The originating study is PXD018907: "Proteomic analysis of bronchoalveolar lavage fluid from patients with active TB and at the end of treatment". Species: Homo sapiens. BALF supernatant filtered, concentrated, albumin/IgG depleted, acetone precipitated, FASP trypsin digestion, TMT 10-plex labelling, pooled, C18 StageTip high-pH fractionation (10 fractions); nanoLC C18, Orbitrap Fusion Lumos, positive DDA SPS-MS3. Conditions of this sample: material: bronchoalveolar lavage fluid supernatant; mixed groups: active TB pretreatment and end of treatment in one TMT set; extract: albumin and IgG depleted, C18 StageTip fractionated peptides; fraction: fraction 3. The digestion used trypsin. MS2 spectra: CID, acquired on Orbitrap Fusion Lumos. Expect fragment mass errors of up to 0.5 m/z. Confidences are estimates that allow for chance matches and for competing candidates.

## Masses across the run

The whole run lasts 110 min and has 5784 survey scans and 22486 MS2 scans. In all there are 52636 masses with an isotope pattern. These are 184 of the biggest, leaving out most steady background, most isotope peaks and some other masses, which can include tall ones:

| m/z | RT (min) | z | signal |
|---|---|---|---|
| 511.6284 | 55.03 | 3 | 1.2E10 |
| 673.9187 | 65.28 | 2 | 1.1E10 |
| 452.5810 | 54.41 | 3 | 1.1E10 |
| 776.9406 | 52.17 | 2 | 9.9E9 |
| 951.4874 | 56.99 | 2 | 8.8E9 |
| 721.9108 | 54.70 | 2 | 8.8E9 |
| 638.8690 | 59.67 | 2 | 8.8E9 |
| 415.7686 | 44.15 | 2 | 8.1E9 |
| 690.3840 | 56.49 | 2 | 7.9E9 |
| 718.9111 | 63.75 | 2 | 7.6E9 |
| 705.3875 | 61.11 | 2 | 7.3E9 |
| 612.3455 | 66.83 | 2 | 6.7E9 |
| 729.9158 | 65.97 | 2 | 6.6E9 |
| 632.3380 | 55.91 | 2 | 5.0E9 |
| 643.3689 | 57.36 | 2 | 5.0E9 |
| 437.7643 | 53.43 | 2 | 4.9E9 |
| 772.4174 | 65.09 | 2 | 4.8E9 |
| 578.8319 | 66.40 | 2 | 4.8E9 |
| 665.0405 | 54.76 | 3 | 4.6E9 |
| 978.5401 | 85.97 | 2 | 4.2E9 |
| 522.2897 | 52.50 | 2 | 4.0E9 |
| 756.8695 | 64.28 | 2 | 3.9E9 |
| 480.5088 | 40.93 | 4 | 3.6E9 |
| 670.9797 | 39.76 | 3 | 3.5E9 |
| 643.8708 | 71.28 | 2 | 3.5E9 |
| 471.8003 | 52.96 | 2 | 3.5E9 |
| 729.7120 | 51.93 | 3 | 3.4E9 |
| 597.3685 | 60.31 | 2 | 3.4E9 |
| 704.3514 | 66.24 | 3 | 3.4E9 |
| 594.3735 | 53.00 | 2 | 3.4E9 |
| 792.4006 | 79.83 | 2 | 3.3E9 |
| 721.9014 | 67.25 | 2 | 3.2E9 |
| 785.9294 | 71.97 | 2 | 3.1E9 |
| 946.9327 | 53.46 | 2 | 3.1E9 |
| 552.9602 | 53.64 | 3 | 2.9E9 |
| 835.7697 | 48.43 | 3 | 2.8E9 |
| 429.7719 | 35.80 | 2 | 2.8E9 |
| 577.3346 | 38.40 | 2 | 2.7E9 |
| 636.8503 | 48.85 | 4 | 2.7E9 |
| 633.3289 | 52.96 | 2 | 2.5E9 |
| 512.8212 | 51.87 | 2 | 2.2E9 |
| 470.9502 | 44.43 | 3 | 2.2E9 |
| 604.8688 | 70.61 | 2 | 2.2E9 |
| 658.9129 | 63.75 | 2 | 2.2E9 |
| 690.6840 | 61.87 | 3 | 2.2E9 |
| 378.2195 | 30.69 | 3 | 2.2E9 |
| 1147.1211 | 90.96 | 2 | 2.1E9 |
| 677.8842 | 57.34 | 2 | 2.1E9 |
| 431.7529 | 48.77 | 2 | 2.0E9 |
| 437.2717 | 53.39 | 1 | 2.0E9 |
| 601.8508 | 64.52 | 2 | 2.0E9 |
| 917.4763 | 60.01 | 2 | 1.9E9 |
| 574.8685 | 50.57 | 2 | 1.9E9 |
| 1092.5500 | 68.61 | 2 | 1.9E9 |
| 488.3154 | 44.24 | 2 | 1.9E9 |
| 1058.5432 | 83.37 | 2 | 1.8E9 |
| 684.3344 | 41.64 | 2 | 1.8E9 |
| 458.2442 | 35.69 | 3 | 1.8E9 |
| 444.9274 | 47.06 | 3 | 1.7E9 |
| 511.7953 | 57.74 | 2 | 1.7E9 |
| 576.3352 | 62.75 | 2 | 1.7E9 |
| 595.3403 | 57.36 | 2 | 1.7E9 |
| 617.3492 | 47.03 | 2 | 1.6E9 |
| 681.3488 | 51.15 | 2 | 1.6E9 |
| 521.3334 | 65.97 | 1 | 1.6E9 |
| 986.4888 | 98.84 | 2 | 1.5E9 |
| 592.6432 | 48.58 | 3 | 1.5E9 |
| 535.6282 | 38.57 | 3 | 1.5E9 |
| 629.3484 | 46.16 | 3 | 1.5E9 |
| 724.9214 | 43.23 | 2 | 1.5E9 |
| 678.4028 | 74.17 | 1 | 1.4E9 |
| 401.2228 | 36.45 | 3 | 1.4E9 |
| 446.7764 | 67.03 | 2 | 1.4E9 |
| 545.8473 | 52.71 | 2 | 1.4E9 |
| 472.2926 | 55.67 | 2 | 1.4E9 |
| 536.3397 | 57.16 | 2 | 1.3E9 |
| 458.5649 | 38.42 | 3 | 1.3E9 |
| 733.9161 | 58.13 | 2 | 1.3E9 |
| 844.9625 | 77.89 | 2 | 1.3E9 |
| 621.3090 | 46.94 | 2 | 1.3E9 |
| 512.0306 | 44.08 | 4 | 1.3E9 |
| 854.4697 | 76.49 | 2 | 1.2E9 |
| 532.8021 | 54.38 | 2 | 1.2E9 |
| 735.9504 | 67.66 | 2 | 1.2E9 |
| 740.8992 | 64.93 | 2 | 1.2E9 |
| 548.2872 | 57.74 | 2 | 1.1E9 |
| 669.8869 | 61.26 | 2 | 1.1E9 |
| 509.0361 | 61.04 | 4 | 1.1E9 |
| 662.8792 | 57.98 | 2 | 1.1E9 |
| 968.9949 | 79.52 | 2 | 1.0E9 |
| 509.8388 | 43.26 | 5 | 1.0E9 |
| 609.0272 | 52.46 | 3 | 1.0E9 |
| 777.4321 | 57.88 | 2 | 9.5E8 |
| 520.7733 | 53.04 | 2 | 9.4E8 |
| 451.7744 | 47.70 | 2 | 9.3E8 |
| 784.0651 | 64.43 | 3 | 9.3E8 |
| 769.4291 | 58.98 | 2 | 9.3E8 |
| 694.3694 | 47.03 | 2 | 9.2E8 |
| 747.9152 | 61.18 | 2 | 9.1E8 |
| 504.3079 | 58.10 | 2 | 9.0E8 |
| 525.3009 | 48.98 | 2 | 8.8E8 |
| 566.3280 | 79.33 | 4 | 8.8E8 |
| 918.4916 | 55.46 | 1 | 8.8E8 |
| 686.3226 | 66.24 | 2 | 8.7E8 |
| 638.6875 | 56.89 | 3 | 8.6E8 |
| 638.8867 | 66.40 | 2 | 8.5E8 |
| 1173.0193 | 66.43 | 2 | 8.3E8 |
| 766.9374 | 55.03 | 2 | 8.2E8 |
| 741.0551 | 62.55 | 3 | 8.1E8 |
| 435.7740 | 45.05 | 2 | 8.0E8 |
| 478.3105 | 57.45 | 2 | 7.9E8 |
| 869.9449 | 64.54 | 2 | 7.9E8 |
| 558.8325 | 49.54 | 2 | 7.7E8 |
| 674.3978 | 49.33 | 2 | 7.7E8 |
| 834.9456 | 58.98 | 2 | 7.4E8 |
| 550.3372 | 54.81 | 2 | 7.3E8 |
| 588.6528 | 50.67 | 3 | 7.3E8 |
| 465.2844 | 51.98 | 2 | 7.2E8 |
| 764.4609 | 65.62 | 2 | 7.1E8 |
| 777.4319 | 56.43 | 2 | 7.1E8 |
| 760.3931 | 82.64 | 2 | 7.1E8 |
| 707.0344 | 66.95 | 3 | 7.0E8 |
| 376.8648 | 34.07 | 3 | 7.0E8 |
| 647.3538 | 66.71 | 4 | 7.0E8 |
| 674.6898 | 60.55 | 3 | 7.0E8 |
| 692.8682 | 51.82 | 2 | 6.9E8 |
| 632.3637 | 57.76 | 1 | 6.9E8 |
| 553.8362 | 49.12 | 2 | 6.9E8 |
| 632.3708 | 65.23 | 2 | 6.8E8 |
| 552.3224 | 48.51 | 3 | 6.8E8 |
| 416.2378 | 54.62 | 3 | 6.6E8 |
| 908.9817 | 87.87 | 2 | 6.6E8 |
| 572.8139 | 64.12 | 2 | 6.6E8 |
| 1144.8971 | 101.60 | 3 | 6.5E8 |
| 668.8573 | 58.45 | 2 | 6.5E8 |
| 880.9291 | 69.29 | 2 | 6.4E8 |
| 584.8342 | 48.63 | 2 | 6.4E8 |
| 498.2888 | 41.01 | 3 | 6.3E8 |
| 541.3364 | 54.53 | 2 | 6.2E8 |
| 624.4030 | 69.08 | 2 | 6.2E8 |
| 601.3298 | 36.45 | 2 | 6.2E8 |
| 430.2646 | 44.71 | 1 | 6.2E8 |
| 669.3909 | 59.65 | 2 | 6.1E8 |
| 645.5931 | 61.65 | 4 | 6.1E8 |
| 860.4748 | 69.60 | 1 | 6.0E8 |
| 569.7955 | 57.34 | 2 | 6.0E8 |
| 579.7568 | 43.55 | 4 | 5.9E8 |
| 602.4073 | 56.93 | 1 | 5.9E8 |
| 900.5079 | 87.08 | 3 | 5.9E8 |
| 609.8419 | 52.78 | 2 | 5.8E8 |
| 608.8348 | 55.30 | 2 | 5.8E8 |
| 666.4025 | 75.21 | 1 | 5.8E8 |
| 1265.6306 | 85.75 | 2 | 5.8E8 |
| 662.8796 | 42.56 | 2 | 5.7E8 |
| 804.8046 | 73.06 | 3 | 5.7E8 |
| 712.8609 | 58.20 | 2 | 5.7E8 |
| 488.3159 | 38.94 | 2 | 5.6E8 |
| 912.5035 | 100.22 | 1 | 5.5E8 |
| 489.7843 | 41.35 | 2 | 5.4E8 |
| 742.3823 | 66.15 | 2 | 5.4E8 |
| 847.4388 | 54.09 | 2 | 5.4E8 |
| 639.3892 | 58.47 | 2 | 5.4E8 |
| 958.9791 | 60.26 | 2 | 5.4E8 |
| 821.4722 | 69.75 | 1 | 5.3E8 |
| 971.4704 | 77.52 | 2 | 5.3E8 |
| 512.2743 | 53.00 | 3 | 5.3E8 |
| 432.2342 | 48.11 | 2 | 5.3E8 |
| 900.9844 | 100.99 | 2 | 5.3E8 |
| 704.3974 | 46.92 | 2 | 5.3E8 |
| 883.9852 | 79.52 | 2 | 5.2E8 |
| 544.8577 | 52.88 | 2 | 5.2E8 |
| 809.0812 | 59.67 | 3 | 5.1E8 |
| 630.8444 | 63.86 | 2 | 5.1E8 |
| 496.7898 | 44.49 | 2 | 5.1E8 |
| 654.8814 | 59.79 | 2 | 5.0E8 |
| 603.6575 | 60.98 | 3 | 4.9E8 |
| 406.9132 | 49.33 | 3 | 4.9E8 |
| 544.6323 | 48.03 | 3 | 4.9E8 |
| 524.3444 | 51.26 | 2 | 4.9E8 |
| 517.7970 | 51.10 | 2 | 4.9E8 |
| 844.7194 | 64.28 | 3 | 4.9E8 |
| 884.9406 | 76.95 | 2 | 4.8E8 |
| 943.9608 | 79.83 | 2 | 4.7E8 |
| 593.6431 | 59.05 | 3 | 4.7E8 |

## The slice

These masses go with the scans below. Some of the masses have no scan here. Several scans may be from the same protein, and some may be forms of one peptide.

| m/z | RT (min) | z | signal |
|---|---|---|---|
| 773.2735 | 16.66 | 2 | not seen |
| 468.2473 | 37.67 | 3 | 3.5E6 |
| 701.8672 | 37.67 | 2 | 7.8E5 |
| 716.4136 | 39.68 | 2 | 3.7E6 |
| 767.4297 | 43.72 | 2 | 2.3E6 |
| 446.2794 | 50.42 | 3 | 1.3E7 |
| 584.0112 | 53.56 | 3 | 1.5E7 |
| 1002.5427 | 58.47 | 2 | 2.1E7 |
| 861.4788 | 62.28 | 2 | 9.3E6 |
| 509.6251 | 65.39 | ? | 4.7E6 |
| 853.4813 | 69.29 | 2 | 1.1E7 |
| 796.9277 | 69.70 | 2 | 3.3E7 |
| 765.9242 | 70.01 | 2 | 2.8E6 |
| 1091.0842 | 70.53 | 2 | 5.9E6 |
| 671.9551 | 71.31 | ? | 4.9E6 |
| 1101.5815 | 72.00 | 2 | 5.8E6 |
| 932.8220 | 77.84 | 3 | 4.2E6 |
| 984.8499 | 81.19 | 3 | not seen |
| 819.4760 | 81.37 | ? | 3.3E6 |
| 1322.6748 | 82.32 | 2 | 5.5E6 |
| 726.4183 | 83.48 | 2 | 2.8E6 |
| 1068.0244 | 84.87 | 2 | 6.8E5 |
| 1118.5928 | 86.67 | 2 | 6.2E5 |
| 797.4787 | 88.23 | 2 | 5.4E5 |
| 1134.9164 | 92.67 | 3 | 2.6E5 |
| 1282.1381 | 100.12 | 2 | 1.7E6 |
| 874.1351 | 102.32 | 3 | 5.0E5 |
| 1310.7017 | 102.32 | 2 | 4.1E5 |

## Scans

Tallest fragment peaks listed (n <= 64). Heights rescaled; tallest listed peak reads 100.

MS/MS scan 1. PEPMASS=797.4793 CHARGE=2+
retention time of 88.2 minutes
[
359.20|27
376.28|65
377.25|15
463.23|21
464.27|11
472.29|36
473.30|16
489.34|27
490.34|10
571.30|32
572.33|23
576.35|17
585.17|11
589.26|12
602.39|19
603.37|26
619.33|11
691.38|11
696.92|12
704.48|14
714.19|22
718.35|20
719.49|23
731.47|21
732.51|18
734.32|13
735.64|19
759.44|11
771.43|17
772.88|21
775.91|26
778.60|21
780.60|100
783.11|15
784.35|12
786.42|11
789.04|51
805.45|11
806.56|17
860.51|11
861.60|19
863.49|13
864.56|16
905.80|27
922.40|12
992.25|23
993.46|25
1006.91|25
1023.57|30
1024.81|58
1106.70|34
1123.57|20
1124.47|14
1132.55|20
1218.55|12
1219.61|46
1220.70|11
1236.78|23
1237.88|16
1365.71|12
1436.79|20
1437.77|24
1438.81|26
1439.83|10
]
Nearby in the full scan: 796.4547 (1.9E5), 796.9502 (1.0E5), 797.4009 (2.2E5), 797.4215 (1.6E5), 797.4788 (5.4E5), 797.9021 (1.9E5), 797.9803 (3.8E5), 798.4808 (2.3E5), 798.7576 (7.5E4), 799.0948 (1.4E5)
Annotation:
376.28: y1
472.29: b2
571.30: b3
1023.57: y6
489.34: y2
359.20: b1
731.47: y4
602.39: y3
377.25: y1 M+1
863.49: b5
734.32: b4
860.51: y5
490.34: y2 M+1
Top hit: [TMT6plex]-ELVYEELLK[TMT6plex] (99%)
Source protein: Inter-alpha-trypsin inhibitor heavy chain H4 (ITIH4, Q14624)

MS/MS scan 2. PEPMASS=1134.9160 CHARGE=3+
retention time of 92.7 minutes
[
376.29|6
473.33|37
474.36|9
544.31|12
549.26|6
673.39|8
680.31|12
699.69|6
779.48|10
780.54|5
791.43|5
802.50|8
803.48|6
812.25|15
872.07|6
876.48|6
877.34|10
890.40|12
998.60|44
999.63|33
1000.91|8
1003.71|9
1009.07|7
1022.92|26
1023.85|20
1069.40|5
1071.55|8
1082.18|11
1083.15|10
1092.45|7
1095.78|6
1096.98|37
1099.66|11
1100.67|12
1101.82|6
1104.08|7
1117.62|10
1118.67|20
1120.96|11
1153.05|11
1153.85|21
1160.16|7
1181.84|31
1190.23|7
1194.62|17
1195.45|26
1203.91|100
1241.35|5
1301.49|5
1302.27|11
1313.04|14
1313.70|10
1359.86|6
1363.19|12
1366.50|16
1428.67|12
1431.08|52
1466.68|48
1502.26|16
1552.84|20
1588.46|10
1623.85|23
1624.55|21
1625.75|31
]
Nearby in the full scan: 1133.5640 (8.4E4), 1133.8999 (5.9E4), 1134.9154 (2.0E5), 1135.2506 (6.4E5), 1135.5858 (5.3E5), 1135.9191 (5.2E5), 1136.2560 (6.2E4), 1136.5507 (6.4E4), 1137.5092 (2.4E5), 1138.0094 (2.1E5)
Annotation:
998.60: y7
473.33: y2
999.63: y7 M+1
1022.92: b16++
812.25: b13++
1313.04: y21++
544.31: y3
680.31: b4
1153.05: b18++
1099.66: y8
1082.18: y16++
779.48: b5
474.36: y2 M+1
802.50: y5
673.39: y4
549.26: b3
376.29: y1
1359.86: y10
876.48: b14++
803.48: y5 M+1
780.54: b5 M+1
1301.49: b21++
Top hit: [TMT6plex]-ATFMVGSYGPRPEEYEFLTPVEEAPK[TMT6plex] (99%)
Source protein: Rho GDP-dissociation inhibitor 2 (ARHGDIB, P52566)

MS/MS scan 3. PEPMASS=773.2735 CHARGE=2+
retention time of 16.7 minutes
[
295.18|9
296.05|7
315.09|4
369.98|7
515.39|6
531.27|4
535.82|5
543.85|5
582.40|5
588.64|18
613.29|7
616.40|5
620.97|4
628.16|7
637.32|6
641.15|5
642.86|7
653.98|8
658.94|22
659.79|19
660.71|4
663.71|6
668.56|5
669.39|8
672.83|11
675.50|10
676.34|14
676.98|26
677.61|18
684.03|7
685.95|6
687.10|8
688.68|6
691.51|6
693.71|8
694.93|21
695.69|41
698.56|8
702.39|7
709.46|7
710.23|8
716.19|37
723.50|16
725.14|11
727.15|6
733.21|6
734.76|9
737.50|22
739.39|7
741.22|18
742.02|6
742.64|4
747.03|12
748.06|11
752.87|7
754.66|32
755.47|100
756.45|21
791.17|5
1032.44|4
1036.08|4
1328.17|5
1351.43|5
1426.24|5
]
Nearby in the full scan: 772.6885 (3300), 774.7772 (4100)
Annotation: -
Top hit: no confident match

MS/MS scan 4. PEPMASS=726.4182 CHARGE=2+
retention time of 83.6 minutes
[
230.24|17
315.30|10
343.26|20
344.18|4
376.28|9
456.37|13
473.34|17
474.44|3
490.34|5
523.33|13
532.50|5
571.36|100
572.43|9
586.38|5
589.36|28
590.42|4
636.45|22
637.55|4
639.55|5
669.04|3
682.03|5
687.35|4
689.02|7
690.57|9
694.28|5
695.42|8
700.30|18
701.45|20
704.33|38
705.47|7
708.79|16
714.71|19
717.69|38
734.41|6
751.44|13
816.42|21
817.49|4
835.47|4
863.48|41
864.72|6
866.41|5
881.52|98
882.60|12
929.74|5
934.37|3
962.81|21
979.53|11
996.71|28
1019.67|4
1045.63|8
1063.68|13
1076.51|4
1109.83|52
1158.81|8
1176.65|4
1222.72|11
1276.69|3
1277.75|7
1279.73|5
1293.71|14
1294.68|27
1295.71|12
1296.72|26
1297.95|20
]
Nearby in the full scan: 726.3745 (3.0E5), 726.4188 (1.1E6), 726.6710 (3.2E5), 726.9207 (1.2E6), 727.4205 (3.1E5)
Annotation:
571.36: b3
881.52: y7
1109.83: y9
863.48: b5
717.69: prec-H2O++
589.36: y5
996.71: y8
343.26: b1
701.45: y6-NH3
473.34: y4-NH3
1063.68: b7
456.37: b2
882.60: y7 M+1
979.53: y8-NH3
315.30: a1
572.43: b3 M+1
1045.63: b7-H2O
1158.81: b8-H2O
1277.75: b9
734.41: b4
490.34: y4
590.42: y5 M+1
1176.65: b8
835.47: a5
474.44: y4-NH3 M+1
Top hit: [TMT6plex]-ILDYEVTLTR (99%)
Source protein: Interleukin-6 receptor subunit beta (IL6ST, P40189)

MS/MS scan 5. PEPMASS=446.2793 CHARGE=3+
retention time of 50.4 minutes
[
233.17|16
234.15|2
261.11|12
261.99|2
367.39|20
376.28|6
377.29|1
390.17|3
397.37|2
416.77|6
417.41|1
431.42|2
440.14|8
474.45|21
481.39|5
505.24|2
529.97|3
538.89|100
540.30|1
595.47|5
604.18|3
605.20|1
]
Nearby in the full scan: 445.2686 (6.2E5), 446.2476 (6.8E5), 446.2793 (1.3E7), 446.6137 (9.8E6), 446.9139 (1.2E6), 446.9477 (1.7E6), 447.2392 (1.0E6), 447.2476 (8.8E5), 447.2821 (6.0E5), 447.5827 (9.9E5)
Annotation:
367.39: y4++ or b4++
376.28: y1
416.77: y5++
505.24: b2
377.29: y1 M+1
Top hit: K[TMT6plex]FVEEVK[TMT6plex] (70%) / [TMT6plex]-SVGFLVEK[TMT6plex] (10%) / [TMT6plex]-KFVEEVK[TMT6plex] (5%) / another sequence or form (15%)
Source protein: Phosphatidylinositol 3,4,5-trisphosphate-dependent Rac exchanger 2 protein (PREX2, Q70Z35), if the peptide is right

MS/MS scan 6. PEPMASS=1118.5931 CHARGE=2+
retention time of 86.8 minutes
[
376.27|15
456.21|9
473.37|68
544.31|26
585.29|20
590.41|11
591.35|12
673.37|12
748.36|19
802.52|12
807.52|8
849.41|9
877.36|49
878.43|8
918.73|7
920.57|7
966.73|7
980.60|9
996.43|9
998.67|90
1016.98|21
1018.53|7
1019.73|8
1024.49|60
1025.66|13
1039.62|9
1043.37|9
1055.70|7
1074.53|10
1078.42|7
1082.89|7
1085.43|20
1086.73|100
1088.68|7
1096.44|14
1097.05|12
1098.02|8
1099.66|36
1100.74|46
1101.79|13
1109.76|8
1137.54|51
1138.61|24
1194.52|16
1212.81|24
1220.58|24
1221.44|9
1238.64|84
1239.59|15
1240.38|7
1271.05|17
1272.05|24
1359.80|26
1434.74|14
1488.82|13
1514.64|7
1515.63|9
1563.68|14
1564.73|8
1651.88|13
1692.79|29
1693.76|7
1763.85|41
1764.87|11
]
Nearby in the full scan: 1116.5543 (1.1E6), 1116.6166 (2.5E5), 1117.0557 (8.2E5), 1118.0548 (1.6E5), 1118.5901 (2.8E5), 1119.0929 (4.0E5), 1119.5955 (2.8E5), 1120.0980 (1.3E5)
Relative to scan 2, this peptide measures about 1166.55 Da lighter. The peaks in common include that scan's y1, y2, y3, y4, y5, y7, y8 and y10.
Annotation:
998.67: y7
1238.64: b8
473.37: y2
1024.49: b6
1137.54: b7
877.36: b5
1763.85: b13
1099.66: y8
1692.79: b12
1359.80: y10
544.31: y3
1220.58: b8-H2O
1138.61: b7 M+1
1212.81: y9
585.29: b3
748.36: b4
1239.59: b8 M+1
376.27: y1
1434.74: b10
1563.68: b11
1488.82: y11
1651.88: y12
1025.66: b6 M+1
673.37: y4
802.52: y5
1764.87: b13 M+1
456.21: b2
849.41: a5
1221.44: b8-H2O M+1
980.60: y7-H2O
996.43: a6
878.43: b5 M+1
1109.76: prec-H2O++
1564.73: b11 M+1
1693.76: b12 M+1
Top hit: [TMT6plex]-PEEYEFLTPVEEAPK[TMT6plex] (99%)
Source protein: Rho GDP-dissociation inhibitor 2 (ARHGDIB, P52566)

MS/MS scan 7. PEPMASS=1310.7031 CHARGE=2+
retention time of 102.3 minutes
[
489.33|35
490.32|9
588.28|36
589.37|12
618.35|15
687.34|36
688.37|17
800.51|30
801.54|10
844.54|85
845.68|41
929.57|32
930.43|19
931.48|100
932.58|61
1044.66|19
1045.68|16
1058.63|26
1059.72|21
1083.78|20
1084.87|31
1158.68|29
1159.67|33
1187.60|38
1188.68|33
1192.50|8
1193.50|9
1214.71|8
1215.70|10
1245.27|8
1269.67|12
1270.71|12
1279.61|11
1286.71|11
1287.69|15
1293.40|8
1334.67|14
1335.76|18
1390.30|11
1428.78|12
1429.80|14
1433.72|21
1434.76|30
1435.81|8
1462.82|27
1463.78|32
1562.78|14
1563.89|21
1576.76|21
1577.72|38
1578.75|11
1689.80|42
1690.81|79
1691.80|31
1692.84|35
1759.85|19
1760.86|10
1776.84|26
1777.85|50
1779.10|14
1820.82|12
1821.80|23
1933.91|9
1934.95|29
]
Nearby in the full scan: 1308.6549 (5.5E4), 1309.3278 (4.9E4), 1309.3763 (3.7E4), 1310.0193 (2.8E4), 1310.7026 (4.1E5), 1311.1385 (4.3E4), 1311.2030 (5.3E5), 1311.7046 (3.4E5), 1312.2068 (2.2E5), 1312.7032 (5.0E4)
Annotation:
931.48: y6
844.54: y5
932.58: y6 M+1
1689.80: b12
845.68: y5 M+1
1187.60: b8
687.34: b4
588.28: b3
1692.84: y12 M+1
489.33: y2
1188.68: b8 M+1
929.57: b6
1691.80: y12
800.51: b5
1158.68: y8
1462.82: b10
1776.84: b13
1058.63: b7
1059.72: b7 M+1
1576.76: b11
1433.72: y10
1759.85: b13-NH3
930.43: b6 M+1
1044.66: y7
688.37: b4 M+1
1045.68: y7 M+1
618.35: y3
1562.78: y11
1334.67: b9
589.37: b3 M+1
1820.82: y13
1269.67: y9-NH3
1270.71: y9-NH3 M+1
1286.71: y9
801.54: b5 M+1
1760.86: b13-NH3 M+1
490.32: y2 M+1
1933.91: y14
Top hit: [TMT6plex]-QMVVLEEEFQNISPEELK[TMT6plex] (99%)
Source protein: Glia maturation factor gamma (GMFG, O60234)

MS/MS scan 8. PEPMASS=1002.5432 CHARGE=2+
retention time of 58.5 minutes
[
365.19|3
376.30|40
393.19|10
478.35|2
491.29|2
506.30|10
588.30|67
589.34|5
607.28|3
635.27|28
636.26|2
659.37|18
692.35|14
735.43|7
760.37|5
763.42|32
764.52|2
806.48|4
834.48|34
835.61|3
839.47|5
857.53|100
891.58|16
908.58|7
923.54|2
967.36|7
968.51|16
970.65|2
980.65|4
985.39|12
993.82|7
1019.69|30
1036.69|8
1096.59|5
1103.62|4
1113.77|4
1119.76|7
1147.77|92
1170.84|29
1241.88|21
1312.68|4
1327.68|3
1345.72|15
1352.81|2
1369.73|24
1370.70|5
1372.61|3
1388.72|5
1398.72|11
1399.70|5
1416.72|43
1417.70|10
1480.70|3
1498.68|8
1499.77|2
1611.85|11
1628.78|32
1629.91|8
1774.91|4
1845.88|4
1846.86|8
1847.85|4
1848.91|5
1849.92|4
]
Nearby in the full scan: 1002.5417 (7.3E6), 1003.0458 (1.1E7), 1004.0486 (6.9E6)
Annotation:
857.53: y6
1147.77: b9
588.30: y3
1416.72: b12
376.30: y1
834.48: b6
763.42: b5
1628.78: b14
1019.69: b8
635.27: b3
1369.73: y12
659.37: y4
968.51: y7-NH3
891.58: b7
1345.72: b11
692.35: b4
985.39: y7
1611.85: y14
1398.72: b12-H2O
506.30: b2
1417.70: b12 M+1
393.19: b1
1498.68: y13
1629.91: b14 M+1
735.43: a5
1370.70: y12 M+1
1388.72: a12
589.34: y3 M+1
760.37: y5
839.47: y6-H2O
1096.59: y8-NH3
1312.68: y11
1327.68: b11-H2O
607.28: a3
365.19: a1
835.61: b6 M+1
1480.70: y13-H2O
478.35: a2
1352.81: y12-NH3
764.52: b5 M+1
636.26: b3 M+1
1499.77: y13 M+1
491.29: y2
Top hit: [TMT6plex]-YLEGAAGQQPTAPDK[TMT6plex] (99%)
Source protein: Sodium-dependent phosphate transport protein 2B (SLC34A2, O95436)

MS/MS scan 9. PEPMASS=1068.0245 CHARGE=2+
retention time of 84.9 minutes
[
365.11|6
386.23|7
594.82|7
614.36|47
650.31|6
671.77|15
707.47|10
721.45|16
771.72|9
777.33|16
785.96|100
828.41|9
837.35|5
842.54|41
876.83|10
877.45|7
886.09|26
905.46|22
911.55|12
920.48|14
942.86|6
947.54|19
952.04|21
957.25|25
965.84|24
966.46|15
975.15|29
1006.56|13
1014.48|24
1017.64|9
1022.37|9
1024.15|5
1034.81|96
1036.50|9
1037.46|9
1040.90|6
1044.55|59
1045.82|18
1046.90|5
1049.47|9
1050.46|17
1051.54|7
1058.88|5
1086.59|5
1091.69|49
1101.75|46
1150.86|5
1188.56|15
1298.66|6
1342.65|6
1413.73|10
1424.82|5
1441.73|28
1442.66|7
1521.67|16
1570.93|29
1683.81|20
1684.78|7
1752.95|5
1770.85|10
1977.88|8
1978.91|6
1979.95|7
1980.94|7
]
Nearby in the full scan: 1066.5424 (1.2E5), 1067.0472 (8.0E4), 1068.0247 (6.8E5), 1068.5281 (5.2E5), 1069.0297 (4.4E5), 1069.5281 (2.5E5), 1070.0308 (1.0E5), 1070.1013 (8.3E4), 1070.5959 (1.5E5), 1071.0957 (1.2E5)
Annotation:
785.96: b12++
1034.81: b6
1044.55: y9
1091.69: b7
614.36: b3
1101.75: y10
842.54: b13++
1570.93: b12
1441.73: b11
886.09: b14++
905.46: b5
1683.81: b13
947.54: y8
721.45: b11++
777.33: b4
1521.67: y13
1188.56: b8
671.77: b10++
1006.56: a6
1770.85: b14
1413.73: a11
1017.64: b6-NH3
1442.66: b11 M+1
877.45: a5
1684.78: b13 M+1
386.23: b1
594.82: b8++
1342.65: b10
365.11: y2
1058.88: prec-H2O++
1424.82: b11-NH3
1752.95: b14-H2O
Top hit: [TMT6plex]-RLDYQEGPPGVEISC[Carbamidomethyl]W (99%)
Source protein: Inter-alpha-trypsin inhibitor heavy chain H4 (ITIH4, Q14624)

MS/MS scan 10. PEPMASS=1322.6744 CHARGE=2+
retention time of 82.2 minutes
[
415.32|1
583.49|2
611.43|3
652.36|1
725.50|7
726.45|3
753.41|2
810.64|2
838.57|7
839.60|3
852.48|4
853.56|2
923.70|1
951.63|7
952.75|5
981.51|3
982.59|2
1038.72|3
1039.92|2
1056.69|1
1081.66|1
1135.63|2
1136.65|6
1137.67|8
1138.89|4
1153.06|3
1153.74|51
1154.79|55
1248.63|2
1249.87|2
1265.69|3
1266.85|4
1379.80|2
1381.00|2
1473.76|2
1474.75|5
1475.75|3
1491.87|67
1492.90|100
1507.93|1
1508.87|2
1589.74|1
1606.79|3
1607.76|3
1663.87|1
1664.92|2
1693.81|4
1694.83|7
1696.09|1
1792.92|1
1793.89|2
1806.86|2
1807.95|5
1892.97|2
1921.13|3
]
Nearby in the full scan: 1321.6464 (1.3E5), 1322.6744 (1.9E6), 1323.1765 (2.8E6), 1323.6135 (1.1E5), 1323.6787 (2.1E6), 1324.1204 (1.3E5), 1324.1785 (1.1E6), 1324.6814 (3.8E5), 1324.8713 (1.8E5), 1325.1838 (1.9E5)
Annotation:
1491.87: y13
1153.74: b9
1137.67: y10
838.57: b6
725.50: b5
951.63: b7
1136.65: b9-NH3
952.75: b7 M+1
1474.75: y13-NH3
1693.81: y15
852.48: y7
839.60: b6 M+1
1265.69: y11
726.45: b5 M+1
1475.75: y13-NH3 M+1
1038.72: b8
611.43: b4
981.51: y8
1606.79: y14
753.41: y6
810.64: a6
1248.63: y11-NH3
1039.92: b8 M+1
1806.86: y16
583.49: a4
1473.76: y13-H2O
853.56: y7 M+1
1379.80: b11
982.59: y8 M+1
1508.87: b12 M+1
1792.92: b15
1589.74: y14-NH3
652.36: y5
1507.93: b12
1663.87: b14
415.32: b2
923.70: a7
Top hit: [TMT6plex]-QGPVNLLSDPEQGVEVTGQYER (99%)
Source protein: Inter-alpha-trypsin inhibitor heavy chain H4 (ITIH4, Q14624)

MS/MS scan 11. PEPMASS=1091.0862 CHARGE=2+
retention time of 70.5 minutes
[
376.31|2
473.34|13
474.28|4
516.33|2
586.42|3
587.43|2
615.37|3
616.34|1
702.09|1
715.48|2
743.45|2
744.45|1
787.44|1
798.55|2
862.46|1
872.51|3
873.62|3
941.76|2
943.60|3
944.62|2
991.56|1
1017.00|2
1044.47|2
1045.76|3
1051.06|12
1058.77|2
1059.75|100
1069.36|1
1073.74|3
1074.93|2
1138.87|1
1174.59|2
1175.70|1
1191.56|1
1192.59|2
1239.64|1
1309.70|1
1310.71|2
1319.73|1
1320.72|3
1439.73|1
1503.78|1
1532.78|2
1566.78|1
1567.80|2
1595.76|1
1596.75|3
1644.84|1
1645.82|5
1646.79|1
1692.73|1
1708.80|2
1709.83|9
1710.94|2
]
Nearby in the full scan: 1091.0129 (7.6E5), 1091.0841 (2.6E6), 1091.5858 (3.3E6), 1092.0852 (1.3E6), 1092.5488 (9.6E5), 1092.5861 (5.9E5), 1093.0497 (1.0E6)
Annotation:
473.34: y2
474.28: y2 M+1
872.51: b6
943.60: b7
586.42: y3
615.37: b4
1044.47: b8
1708.80: b13
743.45: b5
944.62: b7 M+1
376.31: y1
1319.73: b10
744.45: b5 M+1
862.46: y5
1595.76: b12
616.34: b4 M+1
Top hit: [TMT6plex]-ANTVQEATFQM[Oxidation]ELPK[TMT6plex] (90%)
Source protein: Inter-alpha-trypsin inhibitor heavy chain H4 (ITIH4, Q14624)

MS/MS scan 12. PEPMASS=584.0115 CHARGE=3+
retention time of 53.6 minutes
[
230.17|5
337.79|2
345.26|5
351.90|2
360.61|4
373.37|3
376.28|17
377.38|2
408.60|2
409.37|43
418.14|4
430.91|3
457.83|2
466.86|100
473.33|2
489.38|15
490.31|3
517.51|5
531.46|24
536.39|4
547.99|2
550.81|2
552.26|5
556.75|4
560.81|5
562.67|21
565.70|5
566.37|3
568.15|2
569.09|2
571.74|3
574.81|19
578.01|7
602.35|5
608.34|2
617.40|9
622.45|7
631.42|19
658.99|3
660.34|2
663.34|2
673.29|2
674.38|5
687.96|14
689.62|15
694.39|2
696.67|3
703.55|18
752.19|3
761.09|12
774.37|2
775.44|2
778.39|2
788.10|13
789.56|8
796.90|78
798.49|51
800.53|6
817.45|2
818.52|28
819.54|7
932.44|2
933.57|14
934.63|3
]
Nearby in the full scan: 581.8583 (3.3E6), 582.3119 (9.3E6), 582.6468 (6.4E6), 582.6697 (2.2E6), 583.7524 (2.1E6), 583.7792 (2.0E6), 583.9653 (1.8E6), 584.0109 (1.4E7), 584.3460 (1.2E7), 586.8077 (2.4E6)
Annotation:
466.86: b4++
409.37: b3++
818.52: y5
531.46: b5++
574.81: b6++
631.42: b7++
703.55: y8++
376.28: y1
689.62: y4
489.38: y2
687.96: b8++
933.57: y6
789.56: a3
819.54: y5 M+1
674.38: a2
934.63: y6 M+1
490.31: y2 M+1
377.38: y1 M+1
Top hit: [TMT6plex]-DK[TMT6plex]DDESLIK[TMT6plex] (99%)
Source protein: Rho GDP-dissociation inhibitor 2 (ARHGDIB, P52566)

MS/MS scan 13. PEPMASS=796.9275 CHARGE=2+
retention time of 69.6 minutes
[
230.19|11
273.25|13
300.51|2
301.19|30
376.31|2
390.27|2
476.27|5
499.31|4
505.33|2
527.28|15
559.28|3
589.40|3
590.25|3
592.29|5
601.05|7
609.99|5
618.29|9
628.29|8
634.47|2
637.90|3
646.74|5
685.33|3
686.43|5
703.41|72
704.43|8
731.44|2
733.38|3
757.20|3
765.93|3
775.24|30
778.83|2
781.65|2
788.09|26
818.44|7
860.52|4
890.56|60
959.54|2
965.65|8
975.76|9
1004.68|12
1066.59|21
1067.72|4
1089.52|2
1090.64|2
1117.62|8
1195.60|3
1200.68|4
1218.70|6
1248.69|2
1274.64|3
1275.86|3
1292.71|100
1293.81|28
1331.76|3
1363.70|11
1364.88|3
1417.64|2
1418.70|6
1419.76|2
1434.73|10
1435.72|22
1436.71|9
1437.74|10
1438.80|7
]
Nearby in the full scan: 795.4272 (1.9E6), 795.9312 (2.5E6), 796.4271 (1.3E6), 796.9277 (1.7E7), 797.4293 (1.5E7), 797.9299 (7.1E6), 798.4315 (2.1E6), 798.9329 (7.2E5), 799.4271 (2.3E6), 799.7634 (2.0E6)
Annotation:
1292.71: y11
703.41: y6
890.56: b6
301.19: b1
775.24: b5
1293.81: y11 M+1
788.09: prec-H2O++
1066.59: y9
527.28: b3
273.25: a1
1004.68: b7
1117.62: b8
704.43: y6 M+1
965.65: y8
628.29: b4
818.44: y7
1418.70: b11
1218.70: b9
686.43: y6-NH3
646.74: y11++
476.27: y4
1067.72: y9 M+1
1200.68: b9-H2O
499.31: a3
589.40: y5
1274.64: y11-H2O
1331.76: b10
1195.60: y10
685.33: y6-H2O
1419.76: b11 M+1
Top hit: [TMT6plex]-APETFDNITISR (99%)
Source protein: Sodium-dependent phosphate transport protein 2B (SLC34A2, O95436)

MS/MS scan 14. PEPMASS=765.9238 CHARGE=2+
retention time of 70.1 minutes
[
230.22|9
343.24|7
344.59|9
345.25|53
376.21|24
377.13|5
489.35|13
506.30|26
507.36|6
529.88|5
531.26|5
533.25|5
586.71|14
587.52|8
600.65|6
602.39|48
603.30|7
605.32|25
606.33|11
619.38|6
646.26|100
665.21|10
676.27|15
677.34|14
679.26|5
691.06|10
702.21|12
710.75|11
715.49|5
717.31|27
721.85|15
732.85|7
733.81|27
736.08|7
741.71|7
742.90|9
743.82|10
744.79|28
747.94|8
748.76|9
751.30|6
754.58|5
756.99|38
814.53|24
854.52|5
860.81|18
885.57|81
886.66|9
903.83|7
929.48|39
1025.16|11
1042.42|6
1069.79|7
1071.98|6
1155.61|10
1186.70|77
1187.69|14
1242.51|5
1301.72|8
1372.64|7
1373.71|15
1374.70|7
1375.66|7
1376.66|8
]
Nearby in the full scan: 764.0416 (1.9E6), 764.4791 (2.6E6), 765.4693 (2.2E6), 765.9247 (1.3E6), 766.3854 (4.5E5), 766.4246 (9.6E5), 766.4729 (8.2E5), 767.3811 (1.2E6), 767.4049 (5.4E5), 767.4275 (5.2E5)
Annotation:
646.26: b4
885.57: y6
1186.70: y9
345.25: b1
602.39: y3
929.48: b7
756.99: prec-H2O++
717.31: b5
376.21: y1
814.53: y5
1187.69: y9 M+1
489.35: y2
1155.61: b9
886.66: y6 M+1
603.30: y3 M+1
1042.42: b8
531.26: b3
377.13: y1 M+1
Top hit: [TMT6plex]-N[Deamidated]GEDAPDLLK[TMT6plex] (98%)
Source protein: Sodium-dependent phosphate transport protein 2B (SLC34A2, O95436)

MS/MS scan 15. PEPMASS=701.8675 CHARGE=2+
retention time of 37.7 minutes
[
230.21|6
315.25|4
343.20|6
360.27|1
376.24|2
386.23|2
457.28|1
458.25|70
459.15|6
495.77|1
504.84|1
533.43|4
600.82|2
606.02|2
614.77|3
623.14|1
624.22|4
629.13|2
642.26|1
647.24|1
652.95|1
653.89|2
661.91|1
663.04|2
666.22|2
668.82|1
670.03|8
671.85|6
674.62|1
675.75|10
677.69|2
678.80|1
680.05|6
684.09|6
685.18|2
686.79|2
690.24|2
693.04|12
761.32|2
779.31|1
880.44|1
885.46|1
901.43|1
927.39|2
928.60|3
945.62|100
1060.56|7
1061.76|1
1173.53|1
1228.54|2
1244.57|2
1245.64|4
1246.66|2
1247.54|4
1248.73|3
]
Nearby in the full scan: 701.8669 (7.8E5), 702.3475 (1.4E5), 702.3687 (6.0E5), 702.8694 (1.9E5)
Annotation:
945.62: y8
458.25: b2
693.04: prec-H2O++
1060.56: y9
343.20: b1
459.15: b2 M+1
533.43: b8++
315.25: a1
927.39: y8-H2O
1228.54: b9
Top hit: [TMT6plex]-IDPSHTQGYR (99%)
Source protein: Interleukin-6 receptor subunit beta (IL6ST, P40189)

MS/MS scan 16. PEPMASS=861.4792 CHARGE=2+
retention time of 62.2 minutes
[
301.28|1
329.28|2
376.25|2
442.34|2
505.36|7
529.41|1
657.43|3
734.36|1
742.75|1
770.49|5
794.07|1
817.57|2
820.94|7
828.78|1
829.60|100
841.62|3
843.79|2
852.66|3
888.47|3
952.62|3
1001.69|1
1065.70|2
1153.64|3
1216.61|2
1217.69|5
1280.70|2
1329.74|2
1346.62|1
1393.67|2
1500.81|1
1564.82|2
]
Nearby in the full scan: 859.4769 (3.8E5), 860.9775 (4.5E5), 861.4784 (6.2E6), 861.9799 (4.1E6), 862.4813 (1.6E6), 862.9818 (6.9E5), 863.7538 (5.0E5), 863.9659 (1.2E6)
Annotation:
505.36: y2
770.49: b5
1217.69: b9
952.62: y6
657.43: b4
841.62: b6
852.66: prec-H2O++
329.28: b1
442.34: b2
1280.70: y9
376.25: y1
1329.74: b10-NH3
734.36: y4
529.41: b3
301.28: a1
1346.62: b10
Top hit: [TMT6plex]-VISQIAM[Oxidation]NDEK[TMT6plex] (99%)
Source protein: Sodium-dependent phosphate transport protein 2B (SLC34A2, O95436)

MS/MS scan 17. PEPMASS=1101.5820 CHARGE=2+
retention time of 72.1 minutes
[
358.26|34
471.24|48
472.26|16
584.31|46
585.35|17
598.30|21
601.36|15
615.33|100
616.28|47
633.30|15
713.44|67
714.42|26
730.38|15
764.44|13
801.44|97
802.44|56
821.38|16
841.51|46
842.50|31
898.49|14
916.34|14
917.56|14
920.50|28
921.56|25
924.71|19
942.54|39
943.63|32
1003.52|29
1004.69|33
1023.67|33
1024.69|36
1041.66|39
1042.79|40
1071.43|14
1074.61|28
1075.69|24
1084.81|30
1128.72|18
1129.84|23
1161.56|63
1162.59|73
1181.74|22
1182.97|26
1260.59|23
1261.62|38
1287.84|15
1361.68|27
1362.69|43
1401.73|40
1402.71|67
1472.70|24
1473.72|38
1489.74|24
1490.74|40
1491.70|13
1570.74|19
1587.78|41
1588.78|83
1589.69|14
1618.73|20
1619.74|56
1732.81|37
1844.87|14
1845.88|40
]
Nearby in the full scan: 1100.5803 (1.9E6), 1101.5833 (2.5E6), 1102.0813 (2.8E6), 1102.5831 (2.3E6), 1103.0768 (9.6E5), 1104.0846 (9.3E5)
Annotation:
615.33: y5
801.44: y7
713.44: b4
1161.56: y11
802.44: y7 M+1
471.24: b2
616.28: y5 M+1
841.51: b5
584.31: b3
1587.78: b13
1401.73: b11
1041.66: b7
942.54: b6
358.26: b1
1023.67: b7-H2O
842.50: b5 M+1
1003.52: y9
1074.61: y10
1361.68: y13
714.42: b4 M+1
1472.70: b12 or y14-NH3
1489.74: y14
1075.69: y10 M+1
1260.59: y12
1181.74: b9-H2O
598.30: y5-NH3
1618.73: y15
1570.74: b13-NH3
1128.72: b8
585.35: b3 M+1
472.26: b2 M+1
730.38: y6
1844.87: y17
916.34: y8
898.49: y8-H2O
Top hit: [TMT6plex]-QLLEQTVSASDADQQALR (99%)
Source protein: Inter-alpha-trypsin inhibitor heavy chain H4 (ITIH4, Q14624)

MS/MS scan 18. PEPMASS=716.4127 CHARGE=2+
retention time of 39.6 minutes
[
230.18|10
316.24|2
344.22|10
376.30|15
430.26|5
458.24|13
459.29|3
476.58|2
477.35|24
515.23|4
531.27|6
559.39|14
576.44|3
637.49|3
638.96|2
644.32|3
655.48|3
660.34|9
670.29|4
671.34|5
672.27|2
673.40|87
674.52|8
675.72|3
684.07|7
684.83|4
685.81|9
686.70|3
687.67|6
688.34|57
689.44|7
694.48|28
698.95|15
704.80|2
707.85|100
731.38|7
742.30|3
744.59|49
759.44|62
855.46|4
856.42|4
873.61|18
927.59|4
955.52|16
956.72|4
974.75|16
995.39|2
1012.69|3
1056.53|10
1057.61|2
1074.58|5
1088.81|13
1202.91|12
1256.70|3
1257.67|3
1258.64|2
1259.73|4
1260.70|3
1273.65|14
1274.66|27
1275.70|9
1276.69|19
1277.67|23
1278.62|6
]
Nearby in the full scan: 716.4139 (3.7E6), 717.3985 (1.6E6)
Annotation:
707.85: prec-H2O++
673.40: y4
759.44: b5
688.34: b4
744.59: y5
477.35: y2
873.61: y6
974.75: y7
955.52: b7
376.30: y1
559.39: b3 or y3-NH3
458.24: b2
1088.81: y8
344.22: b1
1056.53: b8
660.34: a4
674.52: y4 M+1
689.44: b4 M+1
731.38: a5
531.27: a3
671.34: b4-NH3
430.26: a2
856.42: b6
855.46: y6-H2O
927.59: a7
670.29: b4-H2O
576.44: y3
742.30: b5-NH3
655.48: y4-H2O
1057.61: b8 M+1
316.24: a1
672.27: b4-NH3 M+1
Top hit: [TMT6plex]-NNTEAPVTK[TMT6plex] (99%)
Source protein: a variant or close relative of Sodium-dependent phosphate transport protein 2B (SLC34A2, O95436)

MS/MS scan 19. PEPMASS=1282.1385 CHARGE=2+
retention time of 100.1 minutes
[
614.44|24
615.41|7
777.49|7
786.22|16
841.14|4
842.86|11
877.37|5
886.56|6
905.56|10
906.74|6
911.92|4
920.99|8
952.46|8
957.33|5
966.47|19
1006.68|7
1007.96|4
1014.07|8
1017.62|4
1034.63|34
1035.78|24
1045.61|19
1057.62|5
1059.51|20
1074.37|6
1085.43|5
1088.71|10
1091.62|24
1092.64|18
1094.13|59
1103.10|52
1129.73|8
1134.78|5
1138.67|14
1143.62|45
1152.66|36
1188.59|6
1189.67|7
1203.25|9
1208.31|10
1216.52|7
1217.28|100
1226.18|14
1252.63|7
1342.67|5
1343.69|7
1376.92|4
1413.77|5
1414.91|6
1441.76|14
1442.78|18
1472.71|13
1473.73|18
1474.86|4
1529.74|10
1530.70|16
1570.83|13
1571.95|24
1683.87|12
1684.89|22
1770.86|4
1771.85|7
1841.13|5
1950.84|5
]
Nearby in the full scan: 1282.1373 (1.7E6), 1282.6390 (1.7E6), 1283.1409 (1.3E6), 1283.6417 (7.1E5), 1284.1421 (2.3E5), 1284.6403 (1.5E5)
Compared with scan 9, the neutral mass is about 428.23 Da heavier. Shared peaks include that scan's b6, b7, b8, b10, b11, b12, b13 and b14. Shifted by that mass: that scan's y9 to 1472.71 (y13 here), y10 to 1529.74 (y14 here).
Annotation:
1034.63: b6
614.44: b3
1091.62: b7
1035.78: b6 M+1
1092.64: b7 M+1
1441.76: b11
1570.83: b12
1472.71: y13
1683.87: b13
905.56: b5
1529.74: y14
1006.68: a6
777.49: b4
1188.59: b8
906.74: b5 M+1
1342.67: b10
1413.77: a11
1770.86: b14
1017.62: b6-NH3
Top hit: [TMT6plex]-RLDYQEGPPGVEISC[Carbamidomethyl]WSVEL (99%)
Source protein: Inter-alpha-trypsin inhibitor heavy chain H4 (ITIH4, Q14624)

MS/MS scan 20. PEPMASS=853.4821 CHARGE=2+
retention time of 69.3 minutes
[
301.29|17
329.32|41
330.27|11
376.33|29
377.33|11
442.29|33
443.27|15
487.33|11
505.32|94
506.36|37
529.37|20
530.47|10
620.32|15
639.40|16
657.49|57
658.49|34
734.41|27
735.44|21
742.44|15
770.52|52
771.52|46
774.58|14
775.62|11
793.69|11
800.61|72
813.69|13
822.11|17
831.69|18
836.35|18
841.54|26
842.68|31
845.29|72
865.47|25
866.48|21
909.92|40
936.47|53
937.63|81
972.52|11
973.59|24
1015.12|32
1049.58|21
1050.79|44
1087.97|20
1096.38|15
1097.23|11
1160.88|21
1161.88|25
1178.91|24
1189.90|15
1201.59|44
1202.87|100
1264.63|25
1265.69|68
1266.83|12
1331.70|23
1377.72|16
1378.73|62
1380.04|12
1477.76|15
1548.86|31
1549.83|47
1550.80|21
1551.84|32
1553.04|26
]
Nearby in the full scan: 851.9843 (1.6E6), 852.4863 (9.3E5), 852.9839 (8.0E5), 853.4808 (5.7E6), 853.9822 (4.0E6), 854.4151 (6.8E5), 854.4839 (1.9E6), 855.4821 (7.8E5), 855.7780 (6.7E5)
Compared with scan 16, this peptide measures about 15.99 Da lighter. The peaks in common include scan 16's b2, b3, b4, b5, b6, y1, y2 and y4. Shifted by that mass: scan 16's b9 to 1201.59, y6 to 936.47, y9 to 1264.63.
Annotation:
505.32: y2
657.49: b4
936.47: y6
770.52: b5
1201.59: b9
329.32: b1
506.36: y2 M+1
442.29: b2
376.33: y1
734.41: y4
841.54: b6
1264.63: y9
865.47: y5
1049.58: y7
529.37: b3
301.29: a1
1377.72: y10
639.40: b4-H2O
620.32: y3
972.52: b7
487.33: y2-H2O
Top hit: [TMT6plex]-VISQIAMNDEK[TMT6plex] (99%)
Source protein: Sodium-dependent phosphate transport protein 2B (SLC34A2, O95436)

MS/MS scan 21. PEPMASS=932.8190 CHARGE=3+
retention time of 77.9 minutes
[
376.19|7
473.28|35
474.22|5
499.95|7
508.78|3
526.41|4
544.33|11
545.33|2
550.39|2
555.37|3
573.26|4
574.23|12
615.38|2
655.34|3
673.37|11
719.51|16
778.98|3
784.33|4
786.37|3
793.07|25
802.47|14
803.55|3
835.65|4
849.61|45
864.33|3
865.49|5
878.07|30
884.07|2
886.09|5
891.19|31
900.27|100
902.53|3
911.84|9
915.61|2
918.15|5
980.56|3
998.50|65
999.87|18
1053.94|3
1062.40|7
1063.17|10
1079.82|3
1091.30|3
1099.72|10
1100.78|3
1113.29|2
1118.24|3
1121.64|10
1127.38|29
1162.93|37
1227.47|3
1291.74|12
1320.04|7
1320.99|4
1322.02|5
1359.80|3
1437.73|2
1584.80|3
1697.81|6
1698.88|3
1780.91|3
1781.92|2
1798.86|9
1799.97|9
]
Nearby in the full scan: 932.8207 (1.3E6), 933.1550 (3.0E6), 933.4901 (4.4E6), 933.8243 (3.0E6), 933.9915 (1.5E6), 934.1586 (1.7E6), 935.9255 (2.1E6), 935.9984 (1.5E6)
Relative to scan 6, the neutral mass is about 560.26 Da heavier. Shared peaks include that scan's y1, y2, y3, y4, y5, y7, y8 and y10. Shifted by that mass: scan 6's b5 to 1437.73 (b10 here), b6 to 1584.80 (b11 here), b7 to 1697.81 (b12 here), b8 to 1798.86 (b13 here).
Annotation:
900.27: b13++
998.50: y7
849.61: b12++
1162.93: b18++
473.28: y2
891.19: y13++
1127.38: b17++
793.07: b11++
719.51: b10++
802.47: y5
673.37: y4
544.33: y3
1099.72: y8
1121.64: y17-H2O++
1799.97: b13 M+1
1798.86: b13
1062.40: b16++
376.19: y1
1697.81: b12
474.22: y2 M+1
573.26: b8++
526.41: y3-H2O
803.55: y5 M+1
1698.88: b12 M+1
508.78: b7++
1780.91: y13
1100.78: y8 M+1
1584.80: b11
1359.80: y10
980.56: y7-H2O
550.39: y8++
1437.73: b10
545.33: y3 M+1
1781.92: y13 M+1
Top hit: [TMT6plex]-SYGPRPEEYEFLTPVEEAPK[TMT6plex] (99%)
Source protein: Rho GDP-dissociation inhibitor 2 (ARHGDIB, P52566)

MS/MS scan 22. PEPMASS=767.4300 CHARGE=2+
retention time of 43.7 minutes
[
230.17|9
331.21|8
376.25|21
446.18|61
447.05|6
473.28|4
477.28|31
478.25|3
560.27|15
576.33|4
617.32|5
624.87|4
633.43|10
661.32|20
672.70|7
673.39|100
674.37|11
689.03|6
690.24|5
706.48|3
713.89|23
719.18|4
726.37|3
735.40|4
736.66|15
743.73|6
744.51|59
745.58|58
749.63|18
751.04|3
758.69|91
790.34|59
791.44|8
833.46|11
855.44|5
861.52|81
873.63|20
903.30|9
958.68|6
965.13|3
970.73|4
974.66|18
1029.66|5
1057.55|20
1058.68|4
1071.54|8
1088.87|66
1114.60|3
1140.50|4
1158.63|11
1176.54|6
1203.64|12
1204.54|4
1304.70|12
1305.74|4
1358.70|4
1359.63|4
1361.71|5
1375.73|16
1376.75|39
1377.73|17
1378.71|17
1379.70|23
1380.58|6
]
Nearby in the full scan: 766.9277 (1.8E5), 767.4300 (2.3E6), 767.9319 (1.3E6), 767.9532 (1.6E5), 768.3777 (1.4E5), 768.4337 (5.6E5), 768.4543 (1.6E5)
Annotation:
673.39: y4
758.69: prec-H2O++
861.52: b6
446.18: b2
744.51: y5
790.34: b5
477.28: y2
376.25: y1
1057.55: b8
873.63: y6
661.32: b4
974.66: y7
560.27: b3
1203.64: y9
674.37: y4 M+1
1158.63: b9
833.46: a6
633.43: a4
331.21: b1
791.44: b5 M+1
1071.54: y8-NH3
447.05: b2 M+1
855.44: y6-H2O
1204.54: y9 M+1
1140.50: b9-H2O
576.33: y3
1058.68: b8 M+1
726.37: y5-H2O
478.25: y2 M+1
Top hit: [TMT6plex]-TDNTEAPVTK[TMT6plex] (99%)
Source protein: Sodium-dependent phosphate transport protein 2B (SLC34A2, O95436)

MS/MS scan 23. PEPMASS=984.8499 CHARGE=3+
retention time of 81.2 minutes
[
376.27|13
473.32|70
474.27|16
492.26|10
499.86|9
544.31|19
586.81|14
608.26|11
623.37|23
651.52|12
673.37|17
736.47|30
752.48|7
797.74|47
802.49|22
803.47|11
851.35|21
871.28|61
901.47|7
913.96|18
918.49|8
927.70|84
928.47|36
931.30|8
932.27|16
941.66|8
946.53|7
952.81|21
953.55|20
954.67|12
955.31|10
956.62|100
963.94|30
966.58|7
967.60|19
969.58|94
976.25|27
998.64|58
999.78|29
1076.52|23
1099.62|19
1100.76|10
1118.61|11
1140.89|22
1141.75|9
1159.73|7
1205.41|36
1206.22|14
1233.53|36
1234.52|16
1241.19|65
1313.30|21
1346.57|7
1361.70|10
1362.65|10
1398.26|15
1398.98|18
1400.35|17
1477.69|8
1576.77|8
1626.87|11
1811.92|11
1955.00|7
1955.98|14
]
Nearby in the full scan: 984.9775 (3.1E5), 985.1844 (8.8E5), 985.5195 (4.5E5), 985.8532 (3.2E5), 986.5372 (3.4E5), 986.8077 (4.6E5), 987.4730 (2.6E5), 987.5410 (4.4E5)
Against scan 21, the neutral mass is about 156.09 Da heavier. Recurring here: that scan's y1, y3, y4, y5, y7 and y8. Moved by the same mass, divided by the ion's charge: scan 21's b7++ to 586.81 (b9++ here), b8++ to 651.52 (b10++ here), b10++ to 797.74 (b12++ here), b11++ to 871.28 (b13++ here), b12++ to 927.70 (b14++ here).
Annotation:
927.70: b14++
473.32: y2 or b3
871.28: b13++
998.64: y7
797.74: b12++
1205.41: b19++
999.78: y7 M+1
1076.52: b17++
1140.89: b18++
802.49: y5
1099.62: y8
544.31: y3
673.37: y4
586.81: b9++
376.27: y1
651.52: b10++
803.47: y5 M+1
1100.76: y8 M+1
499.86: y7++
1576.77: b12-NH3
1955.00: b15
901.47: y6
946.53: b7
Top hit: [TMT6plex]-VGSYGPRPEEYEFLTPVEEAPK[TMT6plex] (99%)
Source protein: Rho GDP-dissociation inhibitor 2 (ARHGDIB, P52566)

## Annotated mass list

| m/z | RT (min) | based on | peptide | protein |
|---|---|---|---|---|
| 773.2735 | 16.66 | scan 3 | unknown | - |
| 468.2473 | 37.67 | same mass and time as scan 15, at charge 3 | [TMT6plex]-IDPSHTQGYR | IL6ST |
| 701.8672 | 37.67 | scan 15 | [TMT6plex]-IDPSHTQGYR | IL6ST |
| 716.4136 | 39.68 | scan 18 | [TMT6plex]-NNTEAPVTK[TMT6plex] | a variant or close relative of SLC34A2 |
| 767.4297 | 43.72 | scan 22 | [TMT6plex]-TDNTEAPVTK[TMT6plex] | SLC34A2 |
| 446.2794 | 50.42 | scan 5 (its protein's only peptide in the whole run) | K[TMT6plex]FVEEVK[TMT6plex] (uncertain) | PREX2, if the peptide is right (rests on one peptide) |
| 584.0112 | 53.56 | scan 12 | [TMT6plex]-DK[TMT6plex]DDESLIK[TMT6plex] | ARHGDIB |
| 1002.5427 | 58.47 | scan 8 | [TMT6plex]-YLEGAAGQQPTAPDK[TMT6plex] | SLC34A2 |
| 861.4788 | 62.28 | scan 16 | [TMT6plex]-VISQIAM[Oxidation]NDEK[TMT6plex] | SLC34A2 |
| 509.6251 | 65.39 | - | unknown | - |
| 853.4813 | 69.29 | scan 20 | [TMT6plex]-VISQIAMNDEK[TMT6plex] | SLC34A2 |
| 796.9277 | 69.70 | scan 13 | [TMT6plex]-APETFDNITISR | SLC34A2 |
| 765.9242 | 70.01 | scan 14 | [TMT6plex]-N[Deamidated]GEDAPDLLK[TMT6plex] | SLC34A2 |
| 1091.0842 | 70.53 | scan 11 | [TMT6plex]-ANTVQEATFQM[Oxidation]ELPK[TMT6plex] | ITIH4 |
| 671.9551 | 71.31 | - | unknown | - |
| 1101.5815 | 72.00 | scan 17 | [TMT6plex]-QLLEQTVSASDADQQALR | ITIH4 |
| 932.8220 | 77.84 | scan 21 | [TMT6plex]-SYGPRPEEYEFLTPVEEAPK[TMT6plex] | ARHGDIB |
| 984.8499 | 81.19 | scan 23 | [TMT6plex]-VGSYGPRPEEYEFLTPVEEAPK[TMT6plex] | ARHGDIB |
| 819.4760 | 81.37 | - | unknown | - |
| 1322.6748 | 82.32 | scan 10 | [TMT6plex]-QGPVNLLSDPEQGVEVTGQYER | ITIH4 |
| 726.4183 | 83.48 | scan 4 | [TMT6plex]-ILDYEVTLTR | IL6ST |
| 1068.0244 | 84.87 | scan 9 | [TMT6plex]-RLDYQEGPPGVEISC[Carbamidomethyl]W | ITIH4 |
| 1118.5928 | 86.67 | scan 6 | [TMT6plex]-PEEYEFLTPVEEAPK[TMT6plex] | ARHGDIB |
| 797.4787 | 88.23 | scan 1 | [TMT6plex]-ELVYEELLK[TMT6plex] | ITIH4 |
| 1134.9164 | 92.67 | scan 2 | [TMT6plex]-ATFMVGSYGPRPEEYEFLTPVEEAPK[TMT6plex] | ARHGDIB |
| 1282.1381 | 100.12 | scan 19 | [TMT6plex]-RLDYQEGPPGVEISC[Carbamidomethyl]WSVEL | ITIH4 |
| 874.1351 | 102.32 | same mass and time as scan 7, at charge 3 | [TMT6plex]-QMVVLEEEFQNISPEELK[TMT6plex] | GMFG |
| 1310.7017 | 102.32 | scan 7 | [TMT6plex]-QMVVLEEEFQNISPEELK[TMT6plex] | GMFG |

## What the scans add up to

- Scans 1, 9, 10, 11, 17 and 19: 6 peptides of Inter-alpha-trypsin inhibitor heavy chain H4 (ITIH4, Q14624). These scans cover residues 61-75, 143-151, 555-572, 754-775 and 911-930 of its 930 residues.
- Scans 2, 6, 12, 21 and 23: 5 peptides of Rho GDP-dissociation inhibitor 2 (ARHGDIB, P52566). These scans cover residues 39-47 and 139-164 of its 201 residues.
- Scans 4 and 15: 2 peptides of Interleukin-6 receptor subunit beta (IL6ST, P40189). These scans cover residues 336-345 and 363-372 of its 918 residues.
- Scans 8, 13, 14, 16, 18, 20 and 22: 6 peptides of Sodium-dependent phosphate transport protein 2B (SLC34A2, O95436) or of its close relatives.